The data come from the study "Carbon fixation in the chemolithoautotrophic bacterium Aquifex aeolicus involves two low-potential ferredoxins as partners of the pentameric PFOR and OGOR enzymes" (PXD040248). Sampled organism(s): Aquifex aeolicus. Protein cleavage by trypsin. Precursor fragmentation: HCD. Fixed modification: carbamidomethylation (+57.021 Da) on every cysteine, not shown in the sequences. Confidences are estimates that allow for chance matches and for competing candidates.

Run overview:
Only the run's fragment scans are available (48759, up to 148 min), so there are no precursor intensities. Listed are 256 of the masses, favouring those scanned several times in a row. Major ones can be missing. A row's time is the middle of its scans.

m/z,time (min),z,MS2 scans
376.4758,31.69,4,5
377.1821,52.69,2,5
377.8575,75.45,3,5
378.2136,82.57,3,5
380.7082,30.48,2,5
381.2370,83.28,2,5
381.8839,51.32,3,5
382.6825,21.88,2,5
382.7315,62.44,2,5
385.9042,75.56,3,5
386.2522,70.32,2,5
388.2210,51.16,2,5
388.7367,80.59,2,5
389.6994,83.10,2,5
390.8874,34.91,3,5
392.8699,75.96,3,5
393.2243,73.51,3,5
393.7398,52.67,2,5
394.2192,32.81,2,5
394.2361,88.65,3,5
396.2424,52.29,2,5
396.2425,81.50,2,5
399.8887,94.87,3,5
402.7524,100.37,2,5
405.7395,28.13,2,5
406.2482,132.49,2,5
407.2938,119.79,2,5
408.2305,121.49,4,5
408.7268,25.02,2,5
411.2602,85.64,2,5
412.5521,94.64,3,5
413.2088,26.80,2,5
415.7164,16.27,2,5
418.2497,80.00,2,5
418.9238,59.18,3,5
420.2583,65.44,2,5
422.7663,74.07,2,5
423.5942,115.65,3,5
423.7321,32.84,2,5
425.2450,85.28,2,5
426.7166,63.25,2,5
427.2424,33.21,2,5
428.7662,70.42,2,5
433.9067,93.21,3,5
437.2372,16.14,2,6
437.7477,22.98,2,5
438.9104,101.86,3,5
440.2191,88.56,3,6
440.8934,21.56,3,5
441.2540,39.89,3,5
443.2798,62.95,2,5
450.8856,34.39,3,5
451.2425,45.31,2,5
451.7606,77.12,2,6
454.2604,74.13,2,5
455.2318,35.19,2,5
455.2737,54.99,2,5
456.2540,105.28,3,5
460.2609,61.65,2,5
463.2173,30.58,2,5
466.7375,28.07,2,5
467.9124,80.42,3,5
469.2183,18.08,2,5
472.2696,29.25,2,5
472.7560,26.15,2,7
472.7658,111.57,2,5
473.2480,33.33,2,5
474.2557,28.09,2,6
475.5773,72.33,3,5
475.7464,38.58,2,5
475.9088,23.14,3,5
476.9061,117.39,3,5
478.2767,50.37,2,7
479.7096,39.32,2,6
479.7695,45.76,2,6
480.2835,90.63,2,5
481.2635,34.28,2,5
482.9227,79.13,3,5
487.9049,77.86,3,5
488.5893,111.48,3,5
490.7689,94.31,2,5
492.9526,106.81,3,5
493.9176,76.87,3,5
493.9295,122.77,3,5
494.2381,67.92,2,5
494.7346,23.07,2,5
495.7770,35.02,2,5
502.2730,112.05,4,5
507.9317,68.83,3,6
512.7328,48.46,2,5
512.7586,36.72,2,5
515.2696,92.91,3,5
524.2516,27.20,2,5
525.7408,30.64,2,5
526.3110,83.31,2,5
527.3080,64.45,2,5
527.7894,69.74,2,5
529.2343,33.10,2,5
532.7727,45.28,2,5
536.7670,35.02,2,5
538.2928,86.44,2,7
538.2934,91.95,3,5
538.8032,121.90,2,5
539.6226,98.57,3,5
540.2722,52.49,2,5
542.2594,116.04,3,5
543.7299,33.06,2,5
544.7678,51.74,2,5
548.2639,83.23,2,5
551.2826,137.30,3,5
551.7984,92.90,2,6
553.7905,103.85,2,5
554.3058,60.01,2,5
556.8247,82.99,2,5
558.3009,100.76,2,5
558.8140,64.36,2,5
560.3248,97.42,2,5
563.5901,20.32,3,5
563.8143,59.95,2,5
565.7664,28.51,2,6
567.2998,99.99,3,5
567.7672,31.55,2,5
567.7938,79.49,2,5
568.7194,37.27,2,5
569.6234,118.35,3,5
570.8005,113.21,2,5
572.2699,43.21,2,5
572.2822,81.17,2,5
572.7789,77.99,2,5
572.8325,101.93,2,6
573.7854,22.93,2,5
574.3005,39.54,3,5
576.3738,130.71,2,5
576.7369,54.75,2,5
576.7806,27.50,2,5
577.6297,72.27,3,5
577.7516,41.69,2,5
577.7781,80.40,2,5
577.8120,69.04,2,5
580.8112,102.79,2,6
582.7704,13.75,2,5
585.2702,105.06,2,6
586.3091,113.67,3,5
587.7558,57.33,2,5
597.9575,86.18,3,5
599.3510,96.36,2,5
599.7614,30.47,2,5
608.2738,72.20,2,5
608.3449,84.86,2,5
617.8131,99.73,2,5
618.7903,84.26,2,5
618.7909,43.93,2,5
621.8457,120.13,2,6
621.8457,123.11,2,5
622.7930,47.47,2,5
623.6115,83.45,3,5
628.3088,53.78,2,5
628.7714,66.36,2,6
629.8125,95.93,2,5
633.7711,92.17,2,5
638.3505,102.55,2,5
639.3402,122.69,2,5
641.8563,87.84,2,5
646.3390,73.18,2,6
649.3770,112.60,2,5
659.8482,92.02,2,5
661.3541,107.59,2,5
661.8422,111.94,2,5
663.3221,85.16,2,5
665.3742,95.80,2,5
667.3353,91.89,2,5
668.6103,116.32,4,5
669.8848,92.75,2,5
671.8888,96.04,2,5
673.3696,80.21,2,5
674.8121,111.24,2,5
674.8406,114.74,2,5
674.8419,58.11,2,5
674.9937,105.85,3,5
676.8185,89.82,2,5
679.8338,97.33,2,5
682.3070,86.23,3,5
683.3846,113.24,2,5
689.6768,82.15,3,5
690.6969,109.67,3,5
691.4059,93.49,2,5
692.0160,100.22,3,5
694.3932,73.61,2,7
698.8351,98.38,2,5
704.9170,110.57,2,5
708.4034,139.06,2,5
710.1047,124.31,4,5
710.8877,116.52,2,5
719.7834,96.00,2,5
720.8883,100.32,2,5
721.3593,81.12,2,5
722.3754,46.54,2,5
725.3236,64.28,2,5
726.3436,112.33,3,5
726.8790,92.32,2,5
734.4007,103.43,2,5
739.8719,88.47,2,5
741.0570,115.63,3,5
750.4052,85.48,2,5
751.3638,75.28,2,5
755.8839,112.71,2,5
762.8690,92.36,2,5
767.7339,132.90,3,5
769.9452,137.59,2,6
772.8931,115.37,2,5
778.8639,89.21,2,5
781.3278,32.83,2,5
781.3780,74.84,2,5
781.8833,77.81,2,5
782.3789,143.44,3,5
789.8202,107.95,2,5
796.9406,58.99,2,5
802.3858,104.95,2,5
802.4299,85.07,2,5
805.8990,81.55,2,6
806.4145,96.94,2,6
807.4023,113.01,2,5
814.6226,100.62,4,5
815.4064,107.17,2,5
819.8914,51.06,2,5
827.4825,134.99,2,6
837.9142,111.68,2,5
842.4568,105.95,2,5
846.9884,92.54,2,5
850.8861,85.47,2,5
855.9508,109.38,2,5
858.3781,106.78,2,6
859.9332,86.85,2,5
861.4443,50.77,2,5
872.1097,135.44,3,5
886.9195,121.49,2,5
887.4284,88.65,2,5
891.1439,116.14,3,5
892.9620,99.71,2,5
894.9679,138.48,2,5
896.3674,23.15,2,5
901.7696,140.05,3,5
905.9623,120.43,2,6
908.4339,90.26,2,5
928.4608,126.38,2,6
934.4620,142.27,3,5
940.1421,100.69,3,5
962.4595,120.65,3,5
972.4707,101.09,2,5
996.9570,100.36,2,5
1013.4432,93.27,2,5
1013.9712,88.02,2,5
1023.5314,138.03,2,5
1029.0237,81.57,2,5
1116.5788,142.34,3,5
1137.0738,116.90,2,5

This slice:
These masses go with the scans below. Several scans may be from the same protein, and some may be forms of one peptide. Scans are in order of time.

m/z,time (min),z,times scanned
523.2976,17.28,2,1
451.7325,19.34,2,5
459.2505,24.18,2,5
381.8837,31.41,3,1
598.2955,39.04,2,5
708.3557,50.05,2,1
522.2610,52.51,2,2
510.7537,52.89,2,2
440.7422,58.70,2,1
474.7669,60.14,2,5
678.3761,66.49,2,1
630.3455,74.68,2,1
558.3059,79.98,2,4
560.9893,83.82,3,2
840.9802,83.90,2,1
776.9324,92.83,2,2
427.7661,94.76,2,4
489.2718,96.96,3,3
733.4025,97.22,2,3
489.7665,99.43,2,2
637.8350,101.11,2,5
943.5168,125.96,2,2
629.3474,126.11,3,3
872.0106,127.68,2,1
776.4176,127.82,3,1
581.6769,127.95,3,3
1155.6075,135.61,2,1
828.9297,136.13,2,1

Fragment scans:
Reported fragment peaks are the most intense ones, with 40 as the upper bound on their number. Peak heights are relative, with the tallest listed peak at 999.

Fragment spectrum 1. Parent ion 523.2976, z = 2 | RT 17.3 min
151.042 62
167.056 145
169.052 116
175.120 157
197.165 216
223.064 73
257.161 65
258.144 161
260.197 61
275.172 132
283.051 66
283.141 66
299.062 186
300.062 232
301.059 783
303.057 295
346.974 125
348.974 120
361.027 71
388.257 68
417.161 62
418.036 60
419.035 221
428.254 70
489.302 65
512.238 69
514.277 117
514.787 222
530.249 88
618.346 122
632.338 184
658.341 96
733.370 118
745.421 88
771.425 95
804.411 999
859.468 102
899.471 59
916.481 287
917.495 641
Labelled peaks:
y2+ +QK: 275.172
y3+ +L: 388.257
y4+ +T: 489.302
y5+ +E: 618.346
y6+ +D: 733.370
y7+ +A: 804.411
y8+ +I: 917.495
b4+: 428.254
b6+ +ET: 658.341
b7+ +L: 771.425
y2-H2O+: 257.161
y2-NH3+: 258.144
p-NH3++: 514.787
int ADET: 417.161
Sequence: KIADETLQK - firm, 99%
Source protein: Trigger factor (tig, O67358)

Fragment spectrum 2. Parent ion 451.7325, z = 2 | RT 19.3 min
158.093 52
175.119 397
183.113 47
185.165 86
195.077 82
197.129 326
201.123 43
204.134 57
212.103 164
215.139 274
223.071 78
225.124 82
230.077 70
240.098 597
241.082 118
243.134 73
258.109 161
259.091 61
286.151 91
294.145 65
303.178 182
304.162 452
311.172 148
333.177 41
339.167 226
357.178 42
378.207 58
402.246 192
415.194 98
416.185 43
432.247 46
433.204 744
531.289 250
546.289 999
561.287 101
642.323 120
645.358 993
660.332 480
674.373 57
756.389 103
Labelled peaks:
y1+ +R: 175.119
y2+ +E: 304.162
y3+ +E: 433.204
y4+ +I: 546.289
y5+ +V: 645.358
b2+ +EQ: 258.109
b3+ +V: 357.178
y1-NH3+: 158.093
y2-H2O+: 286.151
y3-H2O+: 415.194
y6-NH3+: 756.389
y6-H2O++: 378.207
b2-H2O+: 240.098
b2-NH3+: 241.082
b3-H2O+: 339.167
int IE-CO: 215.139
int IE-H2O: 225.124
int IE: 243.134
int EE: 259.091
Sequence: EQVIEER - firm, 99%
Source protein: Trigger factor (tig, O67358)

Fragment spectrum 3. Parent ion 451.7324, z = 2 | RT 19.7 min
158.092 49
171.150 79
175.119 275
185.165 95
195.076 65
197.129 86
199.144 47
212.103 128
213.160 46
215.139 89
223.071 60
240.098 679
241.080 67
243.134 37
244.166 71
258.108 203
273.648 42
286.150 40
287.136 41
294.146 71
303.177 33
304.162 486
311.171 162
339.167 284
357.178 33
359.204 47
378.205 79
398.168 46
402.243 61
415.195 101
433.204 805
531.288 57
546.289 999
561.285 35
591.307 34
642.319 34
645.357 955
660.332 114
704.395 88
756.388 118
Same precursor as scan 2 and at about the same time. The peaks in common include that scan's b2+, b3+, y1+, y2+, y3+, y4+ and y5+.
Labelled peaks:
y1+ +R: 175.119
y2+ +E: 304.162
y3+ +E: 433.204
y4+ +I: 546.289
y4++: 273.648
y5+ +V: 645.357
b2+ +EQ: 258.108
b3+ +V: 357.178
y1-NH3+: 158.092
y2-H2O+: 286.150
y2-NH3+: 287.136
y3-H2O+: 415.195
y6-NH3+: 756.388
y6-H2O++: 378.205
b2-H2O+: 240.098
b2-NH3+: 241.080
b3-H2O+: 339.167
int VI-CO: 185.165
int VI: 213.160
int IE-CO: 215.139
int IE: 243.134
Sequence: EQVIEER - firm, 99%
Source protein: Trigger factor (tig, O67358)

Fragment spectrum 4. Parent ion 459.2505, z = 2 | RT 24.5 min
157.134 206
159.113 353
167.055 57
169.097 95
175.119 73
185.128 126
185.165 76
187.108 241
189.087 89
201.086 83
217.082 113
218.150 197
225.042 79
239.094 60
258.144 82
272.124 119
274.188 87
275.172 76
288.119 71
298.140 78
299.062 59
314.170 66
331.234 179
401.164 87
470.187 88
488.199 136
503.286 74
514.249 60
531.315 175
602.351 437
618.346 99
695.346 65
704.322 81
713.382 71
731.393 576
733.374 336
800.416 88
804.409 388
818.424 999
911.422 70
Labelled peaks:
y2+ +AK: 218.150
y3+ +I: 331.234
y5+ +AE: 531.315
y6+ +A: 602.351
y7+ +E: 731.393
y8+ +S: 818.424
b2+ +VS: 187.108
y7-H2O+: 713.382
y8-H2O+: 800.416
b2-H2O+: 169.097
b3-H2O+: 298.140
a2+: 159.113
int IA-CO: 157.134
int IA: 185.128
int SE-CO: 189.087
int EA: 201.086
int SE: 217.082
int EAA: 272.124
int SEA: 288.119
int AEI: 314.170
int EAAE: 401.164
Sequence: VSEAAEIAK - good, 90%; or IADETLQK - speculative, 5%
Source protein: Pyruvate carboxylase c-terminal domain (pycA, O67484)

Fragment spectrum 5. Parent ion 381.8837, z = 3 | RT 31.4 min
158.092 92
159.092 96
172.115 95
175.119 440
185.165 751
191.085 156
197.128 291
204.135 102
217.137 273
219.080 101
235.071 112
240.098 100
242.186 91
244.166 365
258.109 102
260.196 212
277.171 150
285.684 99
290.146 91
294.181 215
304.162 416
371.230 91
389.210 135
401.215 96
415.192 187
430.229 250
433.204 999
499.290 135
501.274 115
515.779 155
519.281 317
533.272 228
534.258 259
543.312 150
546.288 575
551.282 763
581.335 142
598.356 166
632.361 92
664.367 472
Relative to scan 2, the neutral mass is about 241.18 Da heavier. Recurring here: scan 2's y1+, y2+, y3+ and y4+. Shifted by that mass: scan 2's b2+ to 499.290 (b4+ here), b3+ to 598.356 (b5+ here).
Labelled peaks:
y1+ +R: 175.119
y2+ +E: 304.162
y3+ +E: 433.204
y4+ +I: 546.288
y8++: 515.779
b2+ +LK: 242.186
b3+ +E: 371.230
b4+ +Q: 499.290
b5+ +V: 598.356
y1-NH3+: 158.092
y3-H2O+: 415.192
b5-NH3+: 581.335
Sequence: LKEQVIEER - firm, 99%
Source protein: Trigger factor (tig, O67358)

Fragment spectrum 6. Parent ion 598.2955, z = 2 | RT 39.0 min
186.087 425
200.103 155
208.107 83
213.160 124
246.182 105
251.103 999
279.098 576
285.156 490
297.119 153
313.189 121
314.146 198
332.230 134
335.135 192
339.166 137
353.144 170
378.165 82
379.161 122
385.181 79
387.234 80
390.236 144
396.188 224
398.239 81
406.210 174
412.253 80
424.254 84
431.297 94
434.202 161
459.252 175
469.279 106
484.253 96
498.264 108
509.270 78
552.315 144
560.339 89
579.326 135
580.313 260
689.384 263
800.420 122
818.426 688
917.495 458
Labelled peaks:
y3+ +GKK: 332.230
y4+ +V: 431.297
y5+ +E: 560.339
y6+ +E: 689.384
y7+ +E: 818.426
y8+ +V: 917.495
y8++: 459.252
b2+ +DY: 279.098
b3+ +V: 378.165
y7-H2O+: 800.420
a2+: 251.103
Sequence: DYVEEEVGKK - firm, 99%
Source protein: Trigger factor (tig, O67358)

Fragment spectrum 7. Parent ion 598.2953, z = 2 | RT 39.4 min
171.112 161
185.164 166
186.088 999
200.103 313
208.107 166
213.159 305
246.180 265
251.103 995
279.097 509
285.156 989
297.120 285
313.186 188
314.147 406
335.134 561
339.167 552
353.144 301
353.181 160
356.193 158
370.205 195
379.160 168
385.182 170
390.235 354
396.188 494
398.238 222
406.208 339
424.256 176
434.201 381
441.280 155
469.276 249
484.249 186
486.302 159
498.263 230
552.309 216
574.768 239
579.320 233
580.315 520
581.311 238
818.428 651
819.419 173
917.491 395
The same precursor as scan 6 and at about the same time. The peaks in common include that scan's b2+, y7+ and y8+.
Labelled peaks:
y7+: 818.428
y8+ +V: 917.491
b2+ +DY: 279.097
a2+: 251.103
Sequence: DYVEEEVGKK - tentative, 60%
Source protein: Trigger factor (tig, O67358), if the peptide is right

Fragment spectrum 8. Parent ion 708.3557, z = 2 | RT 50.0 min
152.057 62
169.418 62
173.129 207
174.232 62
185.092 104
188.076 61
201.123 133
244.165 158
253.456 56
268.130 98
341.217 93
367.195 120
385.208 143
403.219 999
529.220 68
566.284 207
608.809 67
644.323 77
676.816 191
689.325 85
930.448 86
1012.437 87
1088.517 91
Labelled peaks: none made
Sequence: none found

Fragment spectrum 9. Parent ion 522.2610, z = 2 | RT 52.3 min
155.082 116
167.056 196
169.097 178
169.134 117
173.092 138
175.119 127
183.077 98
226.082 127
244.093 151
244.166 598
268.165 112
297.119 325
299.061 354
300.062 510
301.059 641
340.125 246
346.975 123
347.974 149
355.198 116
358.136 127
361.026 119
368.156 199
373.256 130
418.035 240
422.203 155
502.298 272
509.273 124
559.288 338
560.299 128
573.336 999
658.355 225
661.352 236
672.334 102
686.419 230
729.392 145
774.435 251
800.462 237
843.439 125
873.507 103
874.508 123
Labelled peaks:
y2+ +PK: 244.166
y4+ +WE: 559.288
y5+ +V: 658.355
y6+ +A: 729.392
y7+ +N: 843.439
y3-H2O+: 355.198
b2-H2O+: 183.077
b3-H2O+: 297.119
b4-H2O+: 368.156
a2+: 173.092
Sequence: EANAVWEPK - firm, 99%
Source protein: Trigger factor (tig, O67358)
Probably mixed in: ENNIAEVVR/2 at m/z 522.28, with y1+ 175.119, b2+ 244.093, b3+ 358.136, y3+ 373.256, y4+ 502.298, y5+ 573.336, y6+ 686.419, y7+ 800.462

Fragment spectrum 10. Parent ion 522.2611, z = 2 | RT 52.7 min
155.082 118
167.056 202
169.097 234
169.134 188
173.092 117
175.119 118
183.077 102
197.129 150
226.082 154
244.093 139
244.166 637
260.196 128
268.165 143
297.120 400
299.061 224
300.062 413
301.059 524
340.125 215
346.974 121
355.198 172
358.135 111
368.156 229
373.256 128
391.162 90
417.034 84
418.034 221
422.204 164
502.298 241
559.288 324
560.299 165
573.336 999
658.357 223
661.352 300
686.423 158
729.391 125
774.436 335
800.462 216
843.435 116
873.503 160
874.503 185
The same precursor as scan 9 and at about the same time. Shared peaks include scan 9's y2+, y4+, y5+, y6+ and y7+.
Labelled peaks:
y2+ +PK: 244.166
y4+ +WE: 559.288
y5+ +V: 658.357
y6+ +A: 729.391
y7+ +N: 843.435
y3-H2O+: 355.198
b2-H2O+: 183.077
b3-H2O+: 297.120
b4-H2O+: 368.156
a2+: 173.092
Sequence: EANAVWEPK - firm, 99%
Source protein: Trigger factor (tig, O67358)
Probably mixed in: ENNIAEVVR/2 at m/z 522.28, with y1+ 175.119, b2+ 244.093, b3+ 358.135, y3+ 373.256, y4+ 502.298, y5+ 573.336, y6+ 686.423, y7+ 800.462

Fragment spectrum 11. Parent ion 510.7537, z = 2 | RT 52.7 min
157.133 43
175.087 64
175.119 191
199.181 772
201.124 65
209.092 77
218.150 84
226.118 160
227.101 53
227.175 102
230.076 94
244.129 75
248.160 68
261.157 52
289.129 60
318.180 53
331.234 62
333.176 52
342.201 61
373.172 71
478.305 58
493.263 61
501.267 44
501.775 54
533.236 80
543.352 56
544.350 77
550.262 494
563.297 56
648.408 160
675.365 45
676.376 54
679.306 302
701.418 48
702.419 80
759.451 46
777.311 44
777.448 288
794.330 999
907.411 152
Labelled peaks:
y1+ +R: 175.119
y4+ +PYD: 550.262
y5+ +E: 679.306
y6+ +D: 794.330
y7+ +I: 907.411
b2+ +LI: 227.175
b3+ +D: 342.201
y4-NH3+: 533.236
y6-NH3+: 777.311
a2+: 199.181
int EP-H2O: 209.092
int EP: 227.101
Sequence: LIDEPYDR - firm, 99%
Source protein: 4-hydroxybenzoate polyprenyltransferase (ubiA, O66464)

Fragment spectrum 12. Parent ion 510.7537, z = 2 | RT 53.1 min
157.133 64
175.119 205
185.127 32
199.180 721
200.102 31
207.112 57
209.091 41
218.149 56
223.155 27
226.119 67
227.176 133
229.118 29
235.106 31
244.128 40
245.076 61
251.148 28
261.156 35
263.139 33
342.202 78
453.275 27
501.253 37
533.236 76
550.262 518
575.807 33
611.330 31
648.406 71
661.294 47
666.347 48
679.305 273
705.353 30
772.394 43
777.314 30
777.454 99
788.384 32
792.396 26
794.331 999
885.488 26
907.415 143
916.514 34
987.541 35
The same precursor as scan 11 and at about the same time. The peaks in common include scan 11's b2+, b3+, y1+, y4+, y5+, y6+ and y7+.
Labelled peaks:
y1+ +R: 175.119
y4+ +PYD: 550.262
y5+ +E: 679.305
y6+ +D: 794.331
y7+ +I: 907.415
b2+ +LI: 227.176
b3+ +D: 342.202
y4-NH3+: 533.236
y5-H2O+: 661.294
a2+: 199.180
int ID: 229.118
int DE: 245.076
Sequence: LIDEPYDR - firm, 99%
Source protein: 4-hydroxybenzoate polyprenyltransferase (ubiA, O66464)

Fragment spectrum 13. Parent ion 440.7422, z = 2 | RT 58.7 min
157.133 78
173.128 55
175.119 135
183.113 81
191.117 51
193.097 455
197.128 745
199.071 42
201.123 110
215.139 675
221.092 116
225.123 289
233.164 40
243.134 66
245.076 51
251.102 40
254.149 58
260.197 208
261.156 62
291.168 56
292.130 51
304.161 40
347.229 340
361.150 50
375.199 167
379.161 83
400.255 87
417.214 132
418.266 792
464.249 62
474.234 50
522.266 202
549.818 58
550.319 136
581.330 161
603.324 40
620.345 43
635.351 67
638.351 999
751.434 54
Labelled peaks:
y2+ +LK: 260.197
y3+ +S: 347.229
y4+ +A: 418.266
y5+ +Y: 581.330
y5++: 291.168
y6+ +G: 638.351
y7+ +L: 751.434
b2+ +EL: 243.134
y4-H2O+: 400.255
y4-NH3++: 201.123
y6-H2O+: 620.345
b2-H2O+: 225.123
a2+: 215.139
int GY-CO: 193.097
int GY: 221.092
int GYA: 292.130
int GYAS: 379.161
Sequence: ELGYASLK - firm, 99%
Source protein: Trigger factor (tig, O67358)

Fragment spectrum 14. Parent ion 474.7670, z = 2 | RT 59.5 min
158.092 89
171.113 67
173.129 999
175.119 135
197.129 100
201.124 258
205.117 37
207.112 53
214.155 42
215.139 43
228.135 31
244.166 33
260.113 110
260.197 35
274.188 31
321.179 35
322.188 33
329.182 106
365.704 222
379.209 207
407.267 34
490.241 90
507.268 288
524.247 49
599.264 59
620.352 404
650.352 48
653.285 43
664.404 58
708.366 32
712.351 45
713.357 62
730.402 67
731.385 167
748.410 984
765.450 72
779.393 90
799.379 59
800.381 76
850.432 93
Labelled peaks:
y1+ +R: 175.119
y2+ +F: 322.188
y3+ +G: 379.209
y4+ +Q: 507.268
y5+ +I: 620.352
y6+ +Q: 748.410
b2+ +TV: 201.124
b3+ +Q: 329.182
y1-NH3+: 158.092
y4-NH3+: 490.241
y6-NH3+: 731.385
a2+: 173.129
int VQ: 228.135
Sequence: TVQIQGFR - firm, 99%
Source protein: Trigger factor (tig, O67358)

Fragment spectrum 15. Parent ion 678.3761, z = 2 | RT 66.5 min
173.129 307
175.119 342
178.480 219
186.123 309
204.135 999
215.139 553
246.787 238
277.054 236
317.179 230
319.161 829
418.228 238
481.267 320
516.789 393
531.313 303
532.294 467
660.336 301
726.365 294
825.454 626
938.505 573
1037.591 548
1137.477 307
Labelled peaks: none made
Sequence: no peptide assigned

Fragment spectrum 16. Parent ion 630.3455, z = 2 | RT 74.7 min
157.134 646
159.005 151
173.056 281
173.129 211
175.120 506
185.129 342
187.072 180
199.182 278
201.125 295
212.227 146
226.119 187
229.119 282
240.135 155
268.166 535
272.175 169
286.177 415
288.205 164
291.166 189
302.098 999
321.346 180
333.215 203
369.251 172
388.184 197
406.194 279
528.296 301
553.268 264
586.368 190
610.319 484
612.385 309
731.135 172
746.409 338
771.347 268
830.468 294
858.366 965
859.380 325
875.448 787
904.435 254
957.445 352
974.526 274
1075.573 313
Labelled peaks:
y3+ +SVK: 333.215
y7+: 746.409
y8+ +E: 875.448
y9+ +V: 974.526
y10+ +T: 1075.573
b2+ +AL: 185.129
b3+ +T: 286.177
b3-H2O+: 268.166
a2+: 157.134
Sequence: ALTVEIQGDSVK - good, 90%
Source protein: Trigger factor (tig, O67358)

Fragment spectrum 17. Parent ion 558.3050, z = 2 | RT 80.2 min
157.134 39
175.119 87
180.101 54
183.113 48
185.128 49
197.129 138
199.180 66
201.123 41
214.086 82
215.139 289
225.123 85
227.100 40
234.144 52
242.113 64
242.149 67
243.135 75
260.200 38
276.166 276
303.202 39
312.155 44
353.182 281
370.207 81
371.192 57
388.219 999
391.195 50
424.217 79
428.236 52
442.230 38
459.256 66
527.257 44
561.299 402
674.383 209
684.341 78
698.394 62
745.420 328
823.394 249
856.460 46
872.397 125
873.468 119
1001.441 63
Labelled peaks:
y1+ +R: 175.119
y2+ +T: 276.166
y3+ +D: 391.195
y5+ +GI: 561.299
y6+ +L: 674.383
y7+ +A: 745.420
b2+ +EL: 243.135
b3+ +Q: 371.192
b4+ +A: 442.230
y8-NH3+: 856.460
y8-H2O++: 428.236
b2-H2O+: 225.123
b3-H2O+: 353.182
b4-H2O+: 424.217
a2+: 215.139
int AL-CO: 157.134
int AL: 185.128
int LQ: 242.149
int QALG: 370.207
Sequence: ELQALGIDTR - firm, 99%
Source protein: Trigger factor (tig, O67358)

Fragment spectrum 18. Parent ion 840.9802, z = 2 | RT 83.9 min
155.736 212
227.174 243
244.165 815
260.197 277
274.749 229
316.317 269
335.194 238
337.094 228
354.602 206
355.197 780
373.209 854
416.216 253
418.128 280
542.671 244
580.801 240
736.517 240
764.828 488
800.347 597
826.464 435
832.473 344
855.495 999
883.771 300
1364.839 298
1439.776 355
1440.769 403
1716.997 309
Labelled peaks:
y2+ +IK: 260.197
y8+: 855.495
y13+: 1439.776
b7+: 826.464
p-NH3++: 832.473
y13+ isotope: 1440.769
Sequence: KIVEEVQPIAEANIK - tentative, 60%
Source protein: Trigger factor (tig, O67358), if the peptide is right

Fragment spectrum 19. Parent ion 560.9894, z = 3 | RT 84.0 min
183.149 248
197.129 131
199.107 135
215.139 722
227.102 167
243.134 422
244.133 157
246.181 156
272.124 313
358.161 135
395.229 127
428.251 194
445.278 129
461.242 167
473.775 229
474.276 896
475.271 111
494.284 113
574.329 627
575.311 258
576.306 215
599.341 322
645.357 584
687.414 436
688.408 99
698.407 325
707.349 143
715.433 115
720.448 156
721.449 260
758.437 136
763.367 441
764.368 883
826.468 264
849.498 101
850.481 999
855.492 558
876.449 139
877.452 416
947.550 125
Labelled peaks:
y4+: 445.278
y6+ +AE: 645.357
y7+ +I: 758.437
y8+ +P: 855.492
y8++: 428.251
b5+: 599.341
b6+ +V: 698.407
b7+ +Q: 826.468
int AEA: 272.124
int VEE: 358.161
Sequence: KIVEEVQPIAEANIK - firm, 99%
Source protein: Trigger factor (tig, O67358)

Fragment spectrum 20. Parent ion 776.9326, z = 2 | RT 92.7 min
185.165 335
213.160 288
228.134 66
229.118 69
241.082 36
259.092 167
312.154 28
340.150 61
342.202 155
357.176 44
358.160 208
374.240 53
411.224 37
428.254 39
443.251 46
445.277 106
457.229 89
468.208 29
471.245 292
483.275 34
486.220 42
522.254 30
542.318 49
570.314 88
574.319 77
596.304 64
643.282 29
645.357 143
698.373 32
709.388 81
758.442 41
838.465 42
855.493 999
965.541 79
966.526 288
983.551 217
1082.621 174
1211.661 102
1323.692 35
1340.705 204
Relative to scan 19, the neutral mass is about 128.10 Da lighter. The peaks in common include that scan's y4+, y6+, y7+, y8+ and y8++. Moved by the same mass: scan 19's b5+ to 471.245 (b4+ here), b6+ to 570.314 (b5+ here), b7+ to 698.373 (b6+ here).
Labelled peaks:
y3+ +NIK: 374.240
y4+ +A: 445.277
y5+ +E: 574.319
y6+ +A: 645.357
y7+ +I: 758.442
y8+ +P: 855.493
y8++: 428.254
y9+ +Q: 983.551
y10+ +V: 1082.621
y11+ +E: 1211.661
y12+ +E: 1340.705
b2+ +IV: 213.160
b3+ +E: 342.202
b4+ +E: 471.245
b5+ +V: 570.314
b6+ +Q: 698.373
y8-NH3+: 838.465
y9-H2O+: 965.541
y9-NH3+: 966.526
y9-H2O++: 483.275
a2+: 185.165
a4+: 443.251
a5+: 542.318
int VQ: 228.134
int VE: 229.118
int EE-H2O: 241.082
int EE: 259.092
int VEE-H2O: 340.150
int EVQ: 357.176
int VEE: 358.160
int PIAE: 411.224
int VEEV: 457.229
int EEVQ: 486.220
int PIAEAN: 596.304
Sequence: IVEEVQPIAEANIK - firm, 99%
Source protein: Trigger factor (tig, O67358)

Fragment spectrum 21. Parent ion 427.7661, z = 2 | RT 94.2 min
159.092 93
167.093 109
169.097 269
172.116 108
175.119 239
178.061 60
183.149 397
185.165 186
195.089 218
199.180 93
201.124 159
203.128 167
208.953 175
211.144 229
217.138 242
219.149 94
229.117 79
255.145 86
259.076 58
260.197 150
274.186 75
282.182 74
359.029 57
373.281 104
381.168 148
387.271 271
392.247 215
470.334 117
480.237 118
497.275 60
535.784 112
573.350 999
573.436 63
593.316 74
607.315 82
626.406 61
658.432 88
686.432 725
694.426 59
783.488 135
Labelled peaks:
y1+ +R: 175.119
y2+ +V: 274.186
y3+ +I: 387.271
y4+ +W: 573.350
y5+ +L: 686.432
y6+ +P: 783.488
y6++: 392.247
b2+ +AP: 169.097
b3+ +L: 282.182
int PL-CO: 183.149
int PL: 211.144
imm(W): 159.092
Sequence: APLWIVR - firm, 99%
Source protein: Trigger factor (tig, O67358)

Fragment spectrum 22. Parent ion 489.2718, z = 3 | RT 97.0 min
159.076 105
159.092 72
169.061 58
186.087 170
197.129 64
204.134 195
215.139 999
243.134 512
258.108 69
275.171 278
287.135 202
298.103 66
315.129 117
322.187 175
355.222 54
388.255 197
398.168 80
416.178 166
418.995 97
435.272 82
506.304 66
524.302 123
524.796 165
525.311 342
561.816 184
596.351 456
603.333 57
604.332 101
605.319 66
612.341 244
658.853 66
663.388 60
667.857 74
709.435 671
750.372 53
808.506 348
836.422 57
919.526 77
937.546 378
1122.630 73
Labelled peaks:
y2+ +GK: 204.134
y3+ +A: 275.171
y4+ +I: 388.255
y5+ +H: 525.311
y6+ +A: 596.351
y7+ +L: 709.435
y7++: 355.222
y8+ +V: 808.506
y9+ +E: 937.546
y11+ +GQ: 1122.630
y11++: 561.816
y12++ +T: 612.341
b2+ +LE: 243.134
y10-H2O++: 524.302
y10-NH3++: 524.796
y12-H2O++: 603.333
y13-H2O++: 667.857
a2+: 215.139
int TG: 159.076
int GQ: 186.087
int QE: 258.108
int TGQ: 287.135
int GQE: 315.129
int LAH: 322.187
int ETGQ: 416.178
int LAHI: 435.272
Sequence: LETGQEVLAHIAGK - firm, 99%
Source protein: Translation initiation factor IF-1 (infA, O66488)

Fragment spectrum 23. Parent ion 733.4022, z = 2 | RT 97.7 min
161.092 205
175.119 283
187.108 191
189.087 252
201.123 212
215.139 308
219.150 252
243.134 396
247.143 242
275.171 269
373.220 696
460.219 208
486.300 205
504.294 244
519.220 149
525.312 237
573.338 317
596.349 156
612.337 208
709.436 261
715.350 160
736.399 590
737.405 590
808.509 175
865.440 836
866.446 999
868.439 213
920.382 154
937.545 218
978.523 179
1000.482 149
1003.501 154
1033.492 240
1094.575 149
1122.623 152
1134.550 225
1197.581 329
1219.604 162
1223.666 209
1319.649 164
The same neutral mass as scan 22, in a different charge state. The peaks in common include scan 22's y3+, y5+, y6+, y7+, y8+, y9+, y11+ and y12++.
Labelled peaks:
y3+ +AGK: 275.171
y5+ +HI: 525.312
y6+ +A: 596.349
y7+ +L: 709.436
y8+ +V: 808.509
y9+ +E: 937.545
y11+ +GQ: 1122.623
y12+ +T: 1223.666
y12++: 612.337
b2+ +LE: 243.134
y2-NH3+: 187.108
a2+: 215.139
Sequence: LETGQEVLAHIAGK - firm, 99%
Source protein: Translation initiation factor IF-1 (infA, O66488)

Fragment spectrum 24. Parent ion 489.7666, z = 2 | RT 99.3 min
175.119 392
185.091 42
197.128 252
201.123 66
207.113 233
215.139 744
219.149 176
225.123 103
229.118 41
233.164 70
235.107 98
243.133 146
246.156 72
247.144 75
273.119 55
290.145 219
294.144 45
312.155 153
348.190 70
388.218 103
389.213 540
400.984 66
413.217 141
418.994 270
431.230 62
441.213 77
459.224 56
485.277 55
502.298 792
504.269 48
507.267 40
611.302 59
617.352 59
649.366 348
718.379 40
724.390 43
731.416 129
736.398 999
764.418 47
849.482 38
Labelled peaks:
y1+ +R: 175.119
y2+ +D: 290.145
y3+ +V: 389.213
y4+ +L: 502.298
y5+ +F: 649.366
y6+ +S: 736.398
y7+ +L: 849.482
b2+ +EL: 243.133
y2-NH3+: 273.119
b2-H2O+: 225.123
b3-H2O+: 312.155
b4-H2O+: 459.224
a2+: 215.139
int LS: 201.123
int SF-CO: 207.113
int SF: 235.107
int LSF: 348.190
Sequence: ELSFLVDR - firm, 99%
Source protein: Trigger factor (tig, O67358)

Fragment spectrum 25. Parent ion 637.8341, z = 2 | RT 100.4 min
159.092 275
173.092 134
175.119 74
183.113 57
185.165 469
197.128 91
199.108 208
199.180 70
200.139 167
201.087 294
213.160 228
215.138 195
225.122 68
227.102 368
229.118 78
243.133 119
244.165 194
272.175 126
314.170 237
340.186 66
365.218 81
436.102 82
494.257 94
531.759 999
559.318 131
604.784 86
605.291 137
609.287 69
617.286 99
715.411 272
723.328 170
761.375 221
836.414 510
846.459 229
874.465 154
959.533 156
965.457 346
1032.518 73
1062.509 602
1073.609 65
Labelled peaks:
y3+ +FAK: 365.218
y4+ +E: 494.257
y5+ +D: 609.287
y6+ +N: 723.328
y7+ +L: 836.414
y8+ +E: 965.457
y9+ +P: 1062.509
y9++: 531.759
b2+ +VL: 213.160
y2-H2O+: 200.139
a2+: 185.165
int PE-CO: 199.108
int EL-CO: 215.138
int EL-H2O: 225.122
int PE: 227.102
int EL: 243.133
int LPE: 340.186
Sequence: VLPELNDEFAK - firm, 99%
Source protein: Trigger factor (tig, O67358)

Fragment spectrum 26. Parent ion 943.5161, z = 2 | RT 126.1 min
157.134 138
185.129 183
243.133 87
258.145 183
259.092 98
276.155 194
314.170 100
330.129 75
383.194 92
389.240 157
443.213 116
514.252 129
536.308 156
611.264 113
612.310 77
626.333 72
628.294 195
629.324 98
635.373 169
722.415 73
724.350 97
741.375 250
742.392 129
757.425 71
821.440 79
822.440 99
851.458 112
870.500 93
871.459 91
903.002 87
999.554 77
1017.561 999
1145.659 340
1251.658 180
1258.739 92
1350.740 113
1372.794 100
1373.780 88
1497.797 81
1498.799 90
Labelled peaks:
y2+ +EK: 276.155
y3+ +L: 389.240
y4+ +F: 536.308
y5+ +V: 635.373
y7+ +AD: 821.440
y9+ +PV: 1017.561
y10+ +K: 1145.659
y11+ +L: 1258.739
y12+ +N: 1372.794
y13++ +A: 722.415
y15++ +EE: 851.458
b2+ +AL: 185.129
b3+ +E: 314.170
b4+ +E: 443.213
b5+ +A: 514.252
b6+ +N: 628.294
b7+ +L: 741.375
b12+: 1251.658
b12++: 626.333
b13+ +V: 1350.740
b14+ +F: 1497.797
y2-H2O+: 258.145
y9-H2O+: 999.554
b6-NH3+: 611.264
b7-NH3+: 724.350
a2+: 157.134
int LE: 243.133
int EE: 259.092
int EEA: 330.129
int PVAD: 383.194
b14+ isotope: 1498.799
Sequence: ALEEANLKPVADVFLEK - firm, 99%
Source protein: Trigger factor (tig, O67358)

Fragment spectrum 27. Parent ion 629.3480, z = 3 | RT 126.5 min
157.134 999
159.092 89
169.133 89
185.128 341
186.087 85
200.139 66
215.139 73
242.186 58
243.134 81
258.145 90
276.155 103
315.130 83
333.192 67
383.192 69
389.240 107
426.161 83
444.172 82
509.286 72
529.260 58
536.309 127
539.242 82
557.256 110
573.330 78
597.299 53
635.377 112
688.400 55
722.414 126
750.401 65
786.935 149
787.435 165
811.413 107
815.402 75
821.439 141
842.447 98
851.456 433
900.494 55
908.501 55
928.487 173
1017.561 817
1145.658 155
Same neutral mass as scan 26, at another charge and at about the same time. Shared peaks include that scan's y3+, y4+, y5+, y7+, y9+, y10+, y13++ and y15++.
Labelled peaks:
y2+ +EK: 276.155
y3+ +L: 389.240
y4+ +F: 536.309
y5+ +V: 635.377
y6+ +D: 750.401
y7+ +A: 821.439
y9+ +PV: 1017.561
y9++: 509.286
y10+ +K: 1145.658
y10++: 573.330
y13++ +ANL: 722.414
y14++ +E: 786.935
y15++ +E: 851.456
b2+ +AL: 185.128
y2-H2O+: 258.145
y15-H2O++: 842.447
a2+: 157.134
int AN: 186.087
int LE-CO: 215.139
int LK: 242.186
int LE: 243.134
int EAN: 315.130
int PVAD: 383.192
int EEAN: 444.172
y14++ isotope: 787.435
Sequence: ALEEANLKPVADVFLEK - firm, 99%
Source protein: Trigger factor (tig, O67358)

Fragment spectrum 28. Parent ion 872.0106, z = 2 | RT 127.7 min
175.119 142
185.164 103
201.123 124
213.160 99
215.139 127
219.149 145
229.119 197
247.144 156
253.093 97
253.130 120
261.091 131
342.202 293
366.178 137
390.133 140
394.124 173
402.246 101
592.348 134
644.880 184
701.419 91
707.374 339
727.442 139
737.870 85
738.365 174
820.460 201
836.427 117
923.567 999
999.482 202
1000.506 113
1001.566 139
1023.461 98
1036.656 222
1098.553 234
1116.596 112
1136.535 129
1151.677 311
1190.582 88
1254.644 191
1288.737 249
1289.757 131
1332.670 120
Labelled peaks:
y1+ +R: 175.119
y6+: 727.442
y8+ +PV: 923.567
y9+ +I: 1036.656
y10+ +D: 1151.677
y11+ +H: 1288.737
y11++: 644.880
y12++ +I: 701.419
b2+ +LV: 213.160
b3+ +E: 342.202
b5+ +IH: 592.348
b6+ +D: 707.374
b7+ +I: 820.460
a2+: 185.164
int VE-CO: 201.123
int TL: 215.139
int VE: 229.119
int HD: 253.093
int IHD: 366.178
Sequence: LVEIHDIPVPQTLLR - firm, 99%
Source protein: Trigger factor (tig, O67358)

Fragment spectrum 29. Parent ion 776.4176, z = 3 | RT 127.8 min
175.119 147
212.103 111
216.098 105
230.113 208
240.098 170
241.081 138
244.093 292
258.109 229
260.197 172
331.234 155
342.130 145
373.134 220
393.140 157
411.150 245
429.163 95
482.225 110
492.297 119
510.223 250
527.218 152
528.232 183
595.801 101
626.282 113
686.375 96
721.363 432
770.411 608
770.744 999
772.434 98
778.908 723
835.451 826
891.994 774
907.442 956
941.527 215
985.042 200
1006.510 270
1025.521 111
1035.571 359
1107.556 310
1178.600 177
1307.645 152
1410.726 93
Labelled peaks:
y2+ +LK: 260.197
y3+ +A: 331.234
y12++: 686.375
y14++ +GQ: 778.908
y15++ +L: 835.451
y16++ +I: 891.994
y17++ +V: 941.527
y18++ +S: 985.042
y19++ +T: 1035.571
b2+ +QE: 258.109
b2-H2O+: 240.098
b2-NH3+: 241.081
b3-NH3+: 342.130
b4-NH3+: 429.163
b5-NH3+: 528.232
b19-H2O++: 1025.521
a2+: 230.113
p-H2O+++: 770.411
p-NH3+++: 770.744
Sequence: QETSVILGQGMLRPEVEEALK - good, 90%
Source protein: Trigger factor (tig, O67358)
Probably mixed in: NEEATVWGGDIFGR/2 at m/z 775.87, with y1+ 175.119, b2+ 244.093, b3+ 373.134, y4+ 492.297, y7+ 721.363, y8+ 907.442, y9+ 1006.510, y10+ 1107.556, y11+ 1178.600, y12+ 1307.645

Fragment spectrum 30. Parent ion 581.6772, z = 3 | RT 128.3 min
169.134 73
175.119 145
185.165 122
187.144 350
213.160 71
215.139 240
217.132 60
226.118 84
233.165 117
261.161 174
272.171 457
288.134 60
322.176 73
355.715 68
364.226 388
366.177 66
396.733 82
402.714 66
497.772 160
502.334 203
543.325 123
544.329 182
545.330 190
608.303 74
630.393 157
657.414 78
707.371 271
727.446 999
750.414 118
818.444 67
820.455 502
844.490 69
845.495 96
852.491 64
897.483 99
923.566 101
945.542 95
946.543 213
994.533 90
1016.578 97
The same neutral mass as scan 28, at another charge. The peaks in common include scan 28's b2+, b6+, b7+, y1+, y6+ and y8+.
Labelled peaks:
y1+ +R: 175.119
y4+ +TLL: 502.334
y5+ +Q: 630.393
y6+ +P: 727.446
y6++: 364.226
y8+ +PV: 923.566
b2+ +LV: 213.160
b6+: 707.371
b7+ +I: 820.455
b9+ +PV: 1016.578
y6-NH3++: 355.715
a2+: 185.165
int TL-CO: 187.144
int TL: 215.139
int PQ: 226.118
int IHD: 366.177
Sequence: LVEIHDIPVPQTLLR - firm, 99%
Source protein: Trigger factor (tig, O67358)

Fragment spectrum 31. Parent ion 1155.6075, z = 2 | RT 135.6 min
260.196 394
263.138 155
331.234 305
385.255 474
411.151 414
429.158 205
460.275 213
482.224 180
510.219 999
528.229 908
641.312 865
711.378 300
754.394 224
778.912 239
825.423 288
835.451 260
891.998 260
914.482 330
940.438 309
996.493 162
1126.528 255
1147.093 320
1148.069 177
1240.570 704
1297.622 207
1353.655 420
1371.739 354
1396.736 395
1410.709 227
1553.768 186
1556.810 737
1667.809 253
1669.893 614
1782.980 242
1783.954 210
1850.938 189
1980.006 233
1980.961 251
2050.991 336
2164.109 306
Compared with scan 29, this peptide measures about 17.03 Da lighter. Shared peaks include that scan's y2+, y3+, y14++, y15++ and y16++.
Labelled peaks:
y2+ +LK: 260.196
y3+ +A: 331.234
y4+ +E: 460.275
y8+: 914.482
y12+: 1371.739
y14+ +GQ: 1556.810
y14++: 778.912
y15+ +L: 1669.893
y15++: 835.451
y16+ +I: 1782.980
y16++: 891.998
b4+: 429.158
b5+ +V: 528.229
b6+ +I: 641.312
b7+ +L: 754.394
b10+ +GQG: 996.493
b13+ +MLR: 1396.736
b17+: 1850.938
b18+ +E: 1980.006
b19+ +A: 2050.991
b20+ +L: 2164.109
b4-H2O+: 411.151
b5-H2O+: 510.219
p-NH3++: 1147.093
Sequence: (pyro)-QETSVILGQGMLRPEVEEALK - firm, 99%
Source protein: Trigger factor (tig, O67358)

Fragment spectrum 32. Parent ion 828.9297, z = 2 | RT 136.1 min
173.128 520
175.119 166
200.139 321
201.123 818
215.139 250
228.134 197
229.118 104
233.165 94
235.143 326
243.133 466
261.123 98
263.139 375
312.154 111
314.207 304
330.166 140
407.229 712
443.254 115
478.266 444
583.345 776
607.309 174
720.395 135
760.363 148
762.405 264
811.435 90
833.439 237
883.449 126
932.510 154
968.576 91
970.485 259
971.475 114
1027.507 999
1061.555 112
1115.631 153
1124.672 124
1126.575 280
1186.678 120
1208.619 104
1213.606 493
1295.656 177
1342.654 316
Labelled peaks:
y6+: 762.405
y7+ +A: 833.439
y8+ +V: 932.510
y9+ +E: 1061.555
y10+ +F: 1208.619
y11+ +S: 1295.656
b2+ +YV: 263.139
a2+: 235.143
Sequence: YVVSFEVAPEFELK - firm, 99%
Source protein: Trigger factor (tig, O67358)

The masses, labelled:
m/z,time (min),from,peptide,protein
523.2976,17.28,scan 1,KIADETLQK,tig
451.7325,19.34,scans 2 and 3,EQVIEER,tig
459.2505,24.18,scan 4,VSEAAEIAK,pycA
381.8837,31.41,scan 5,LKEQVIEER,tig
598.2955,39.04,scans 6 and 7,DYVEEEVGKK,tig
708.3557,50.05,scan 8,unknown,-
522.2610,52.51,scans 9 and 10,EANAVWEPK,tig
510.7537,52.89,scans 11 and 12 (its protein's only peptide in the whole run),LIDEPYDR,ubiA (rests on one peptide)
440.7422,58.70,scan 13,ELGYASLK,tig
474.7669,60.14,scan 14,TVQIQGFR,tig
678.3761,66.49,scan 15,unknown,-
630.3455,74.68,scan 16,ALTVEIQGDSVK,tig
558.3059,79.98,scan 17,ELQALGIDTR,tig
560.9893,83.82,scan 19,KIVEEVQPIAEANIK,tig
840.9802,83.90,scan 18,KIVEEVQPIAEANIK (uncertain),"tig, if the peptide is right"
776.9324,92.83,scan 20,IVEEVQPIAEANIK,tig
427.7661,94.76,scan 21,APLWIVR,tig
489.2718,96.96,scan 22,LETGQEVLAHIAGK,infA
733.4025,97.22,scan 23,LETGQEVLAHIAGK,infA
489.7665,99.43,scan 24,ELSFLVDR,tig
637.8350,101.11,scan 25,VLPELNDEFAK,tig
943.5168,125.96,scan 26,ALEEANLKPVADVFLEK,tig
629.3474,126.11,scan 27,ALEEANLKPVADVFLEK,tig
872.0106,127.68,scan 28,LVEIHDIPVPQTLLR,tig
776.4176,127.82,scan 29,QETSVILGQGMLRPEVEEALK,tig
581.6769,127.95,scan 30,LVEIHDIPVPQTLLR,tig
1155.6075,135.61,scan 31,(pyro)-QETSVILGQGMLRPEVEEALK,tig
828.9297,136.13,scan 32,YVVSFEVAPEFELK,tig

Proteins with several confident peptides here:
- Scans 1, 2, 3, 5, 6, 9, 10, 13, 14, 16, 17, 19, 20, 21, 24, 25, 26, 27, 28, 29, 30, 31 and 32: 18 peptides of Trigger factor (tig, O67358). These scans cover residues 47-58, 71-78, 82-88, 93-127, 139-152, 180-188, 218-238, 277-295, 312-320, 325-339, 341-348, 352-361 and 367-381 of its 478 residues. Scans 7 and 18 may belong here too.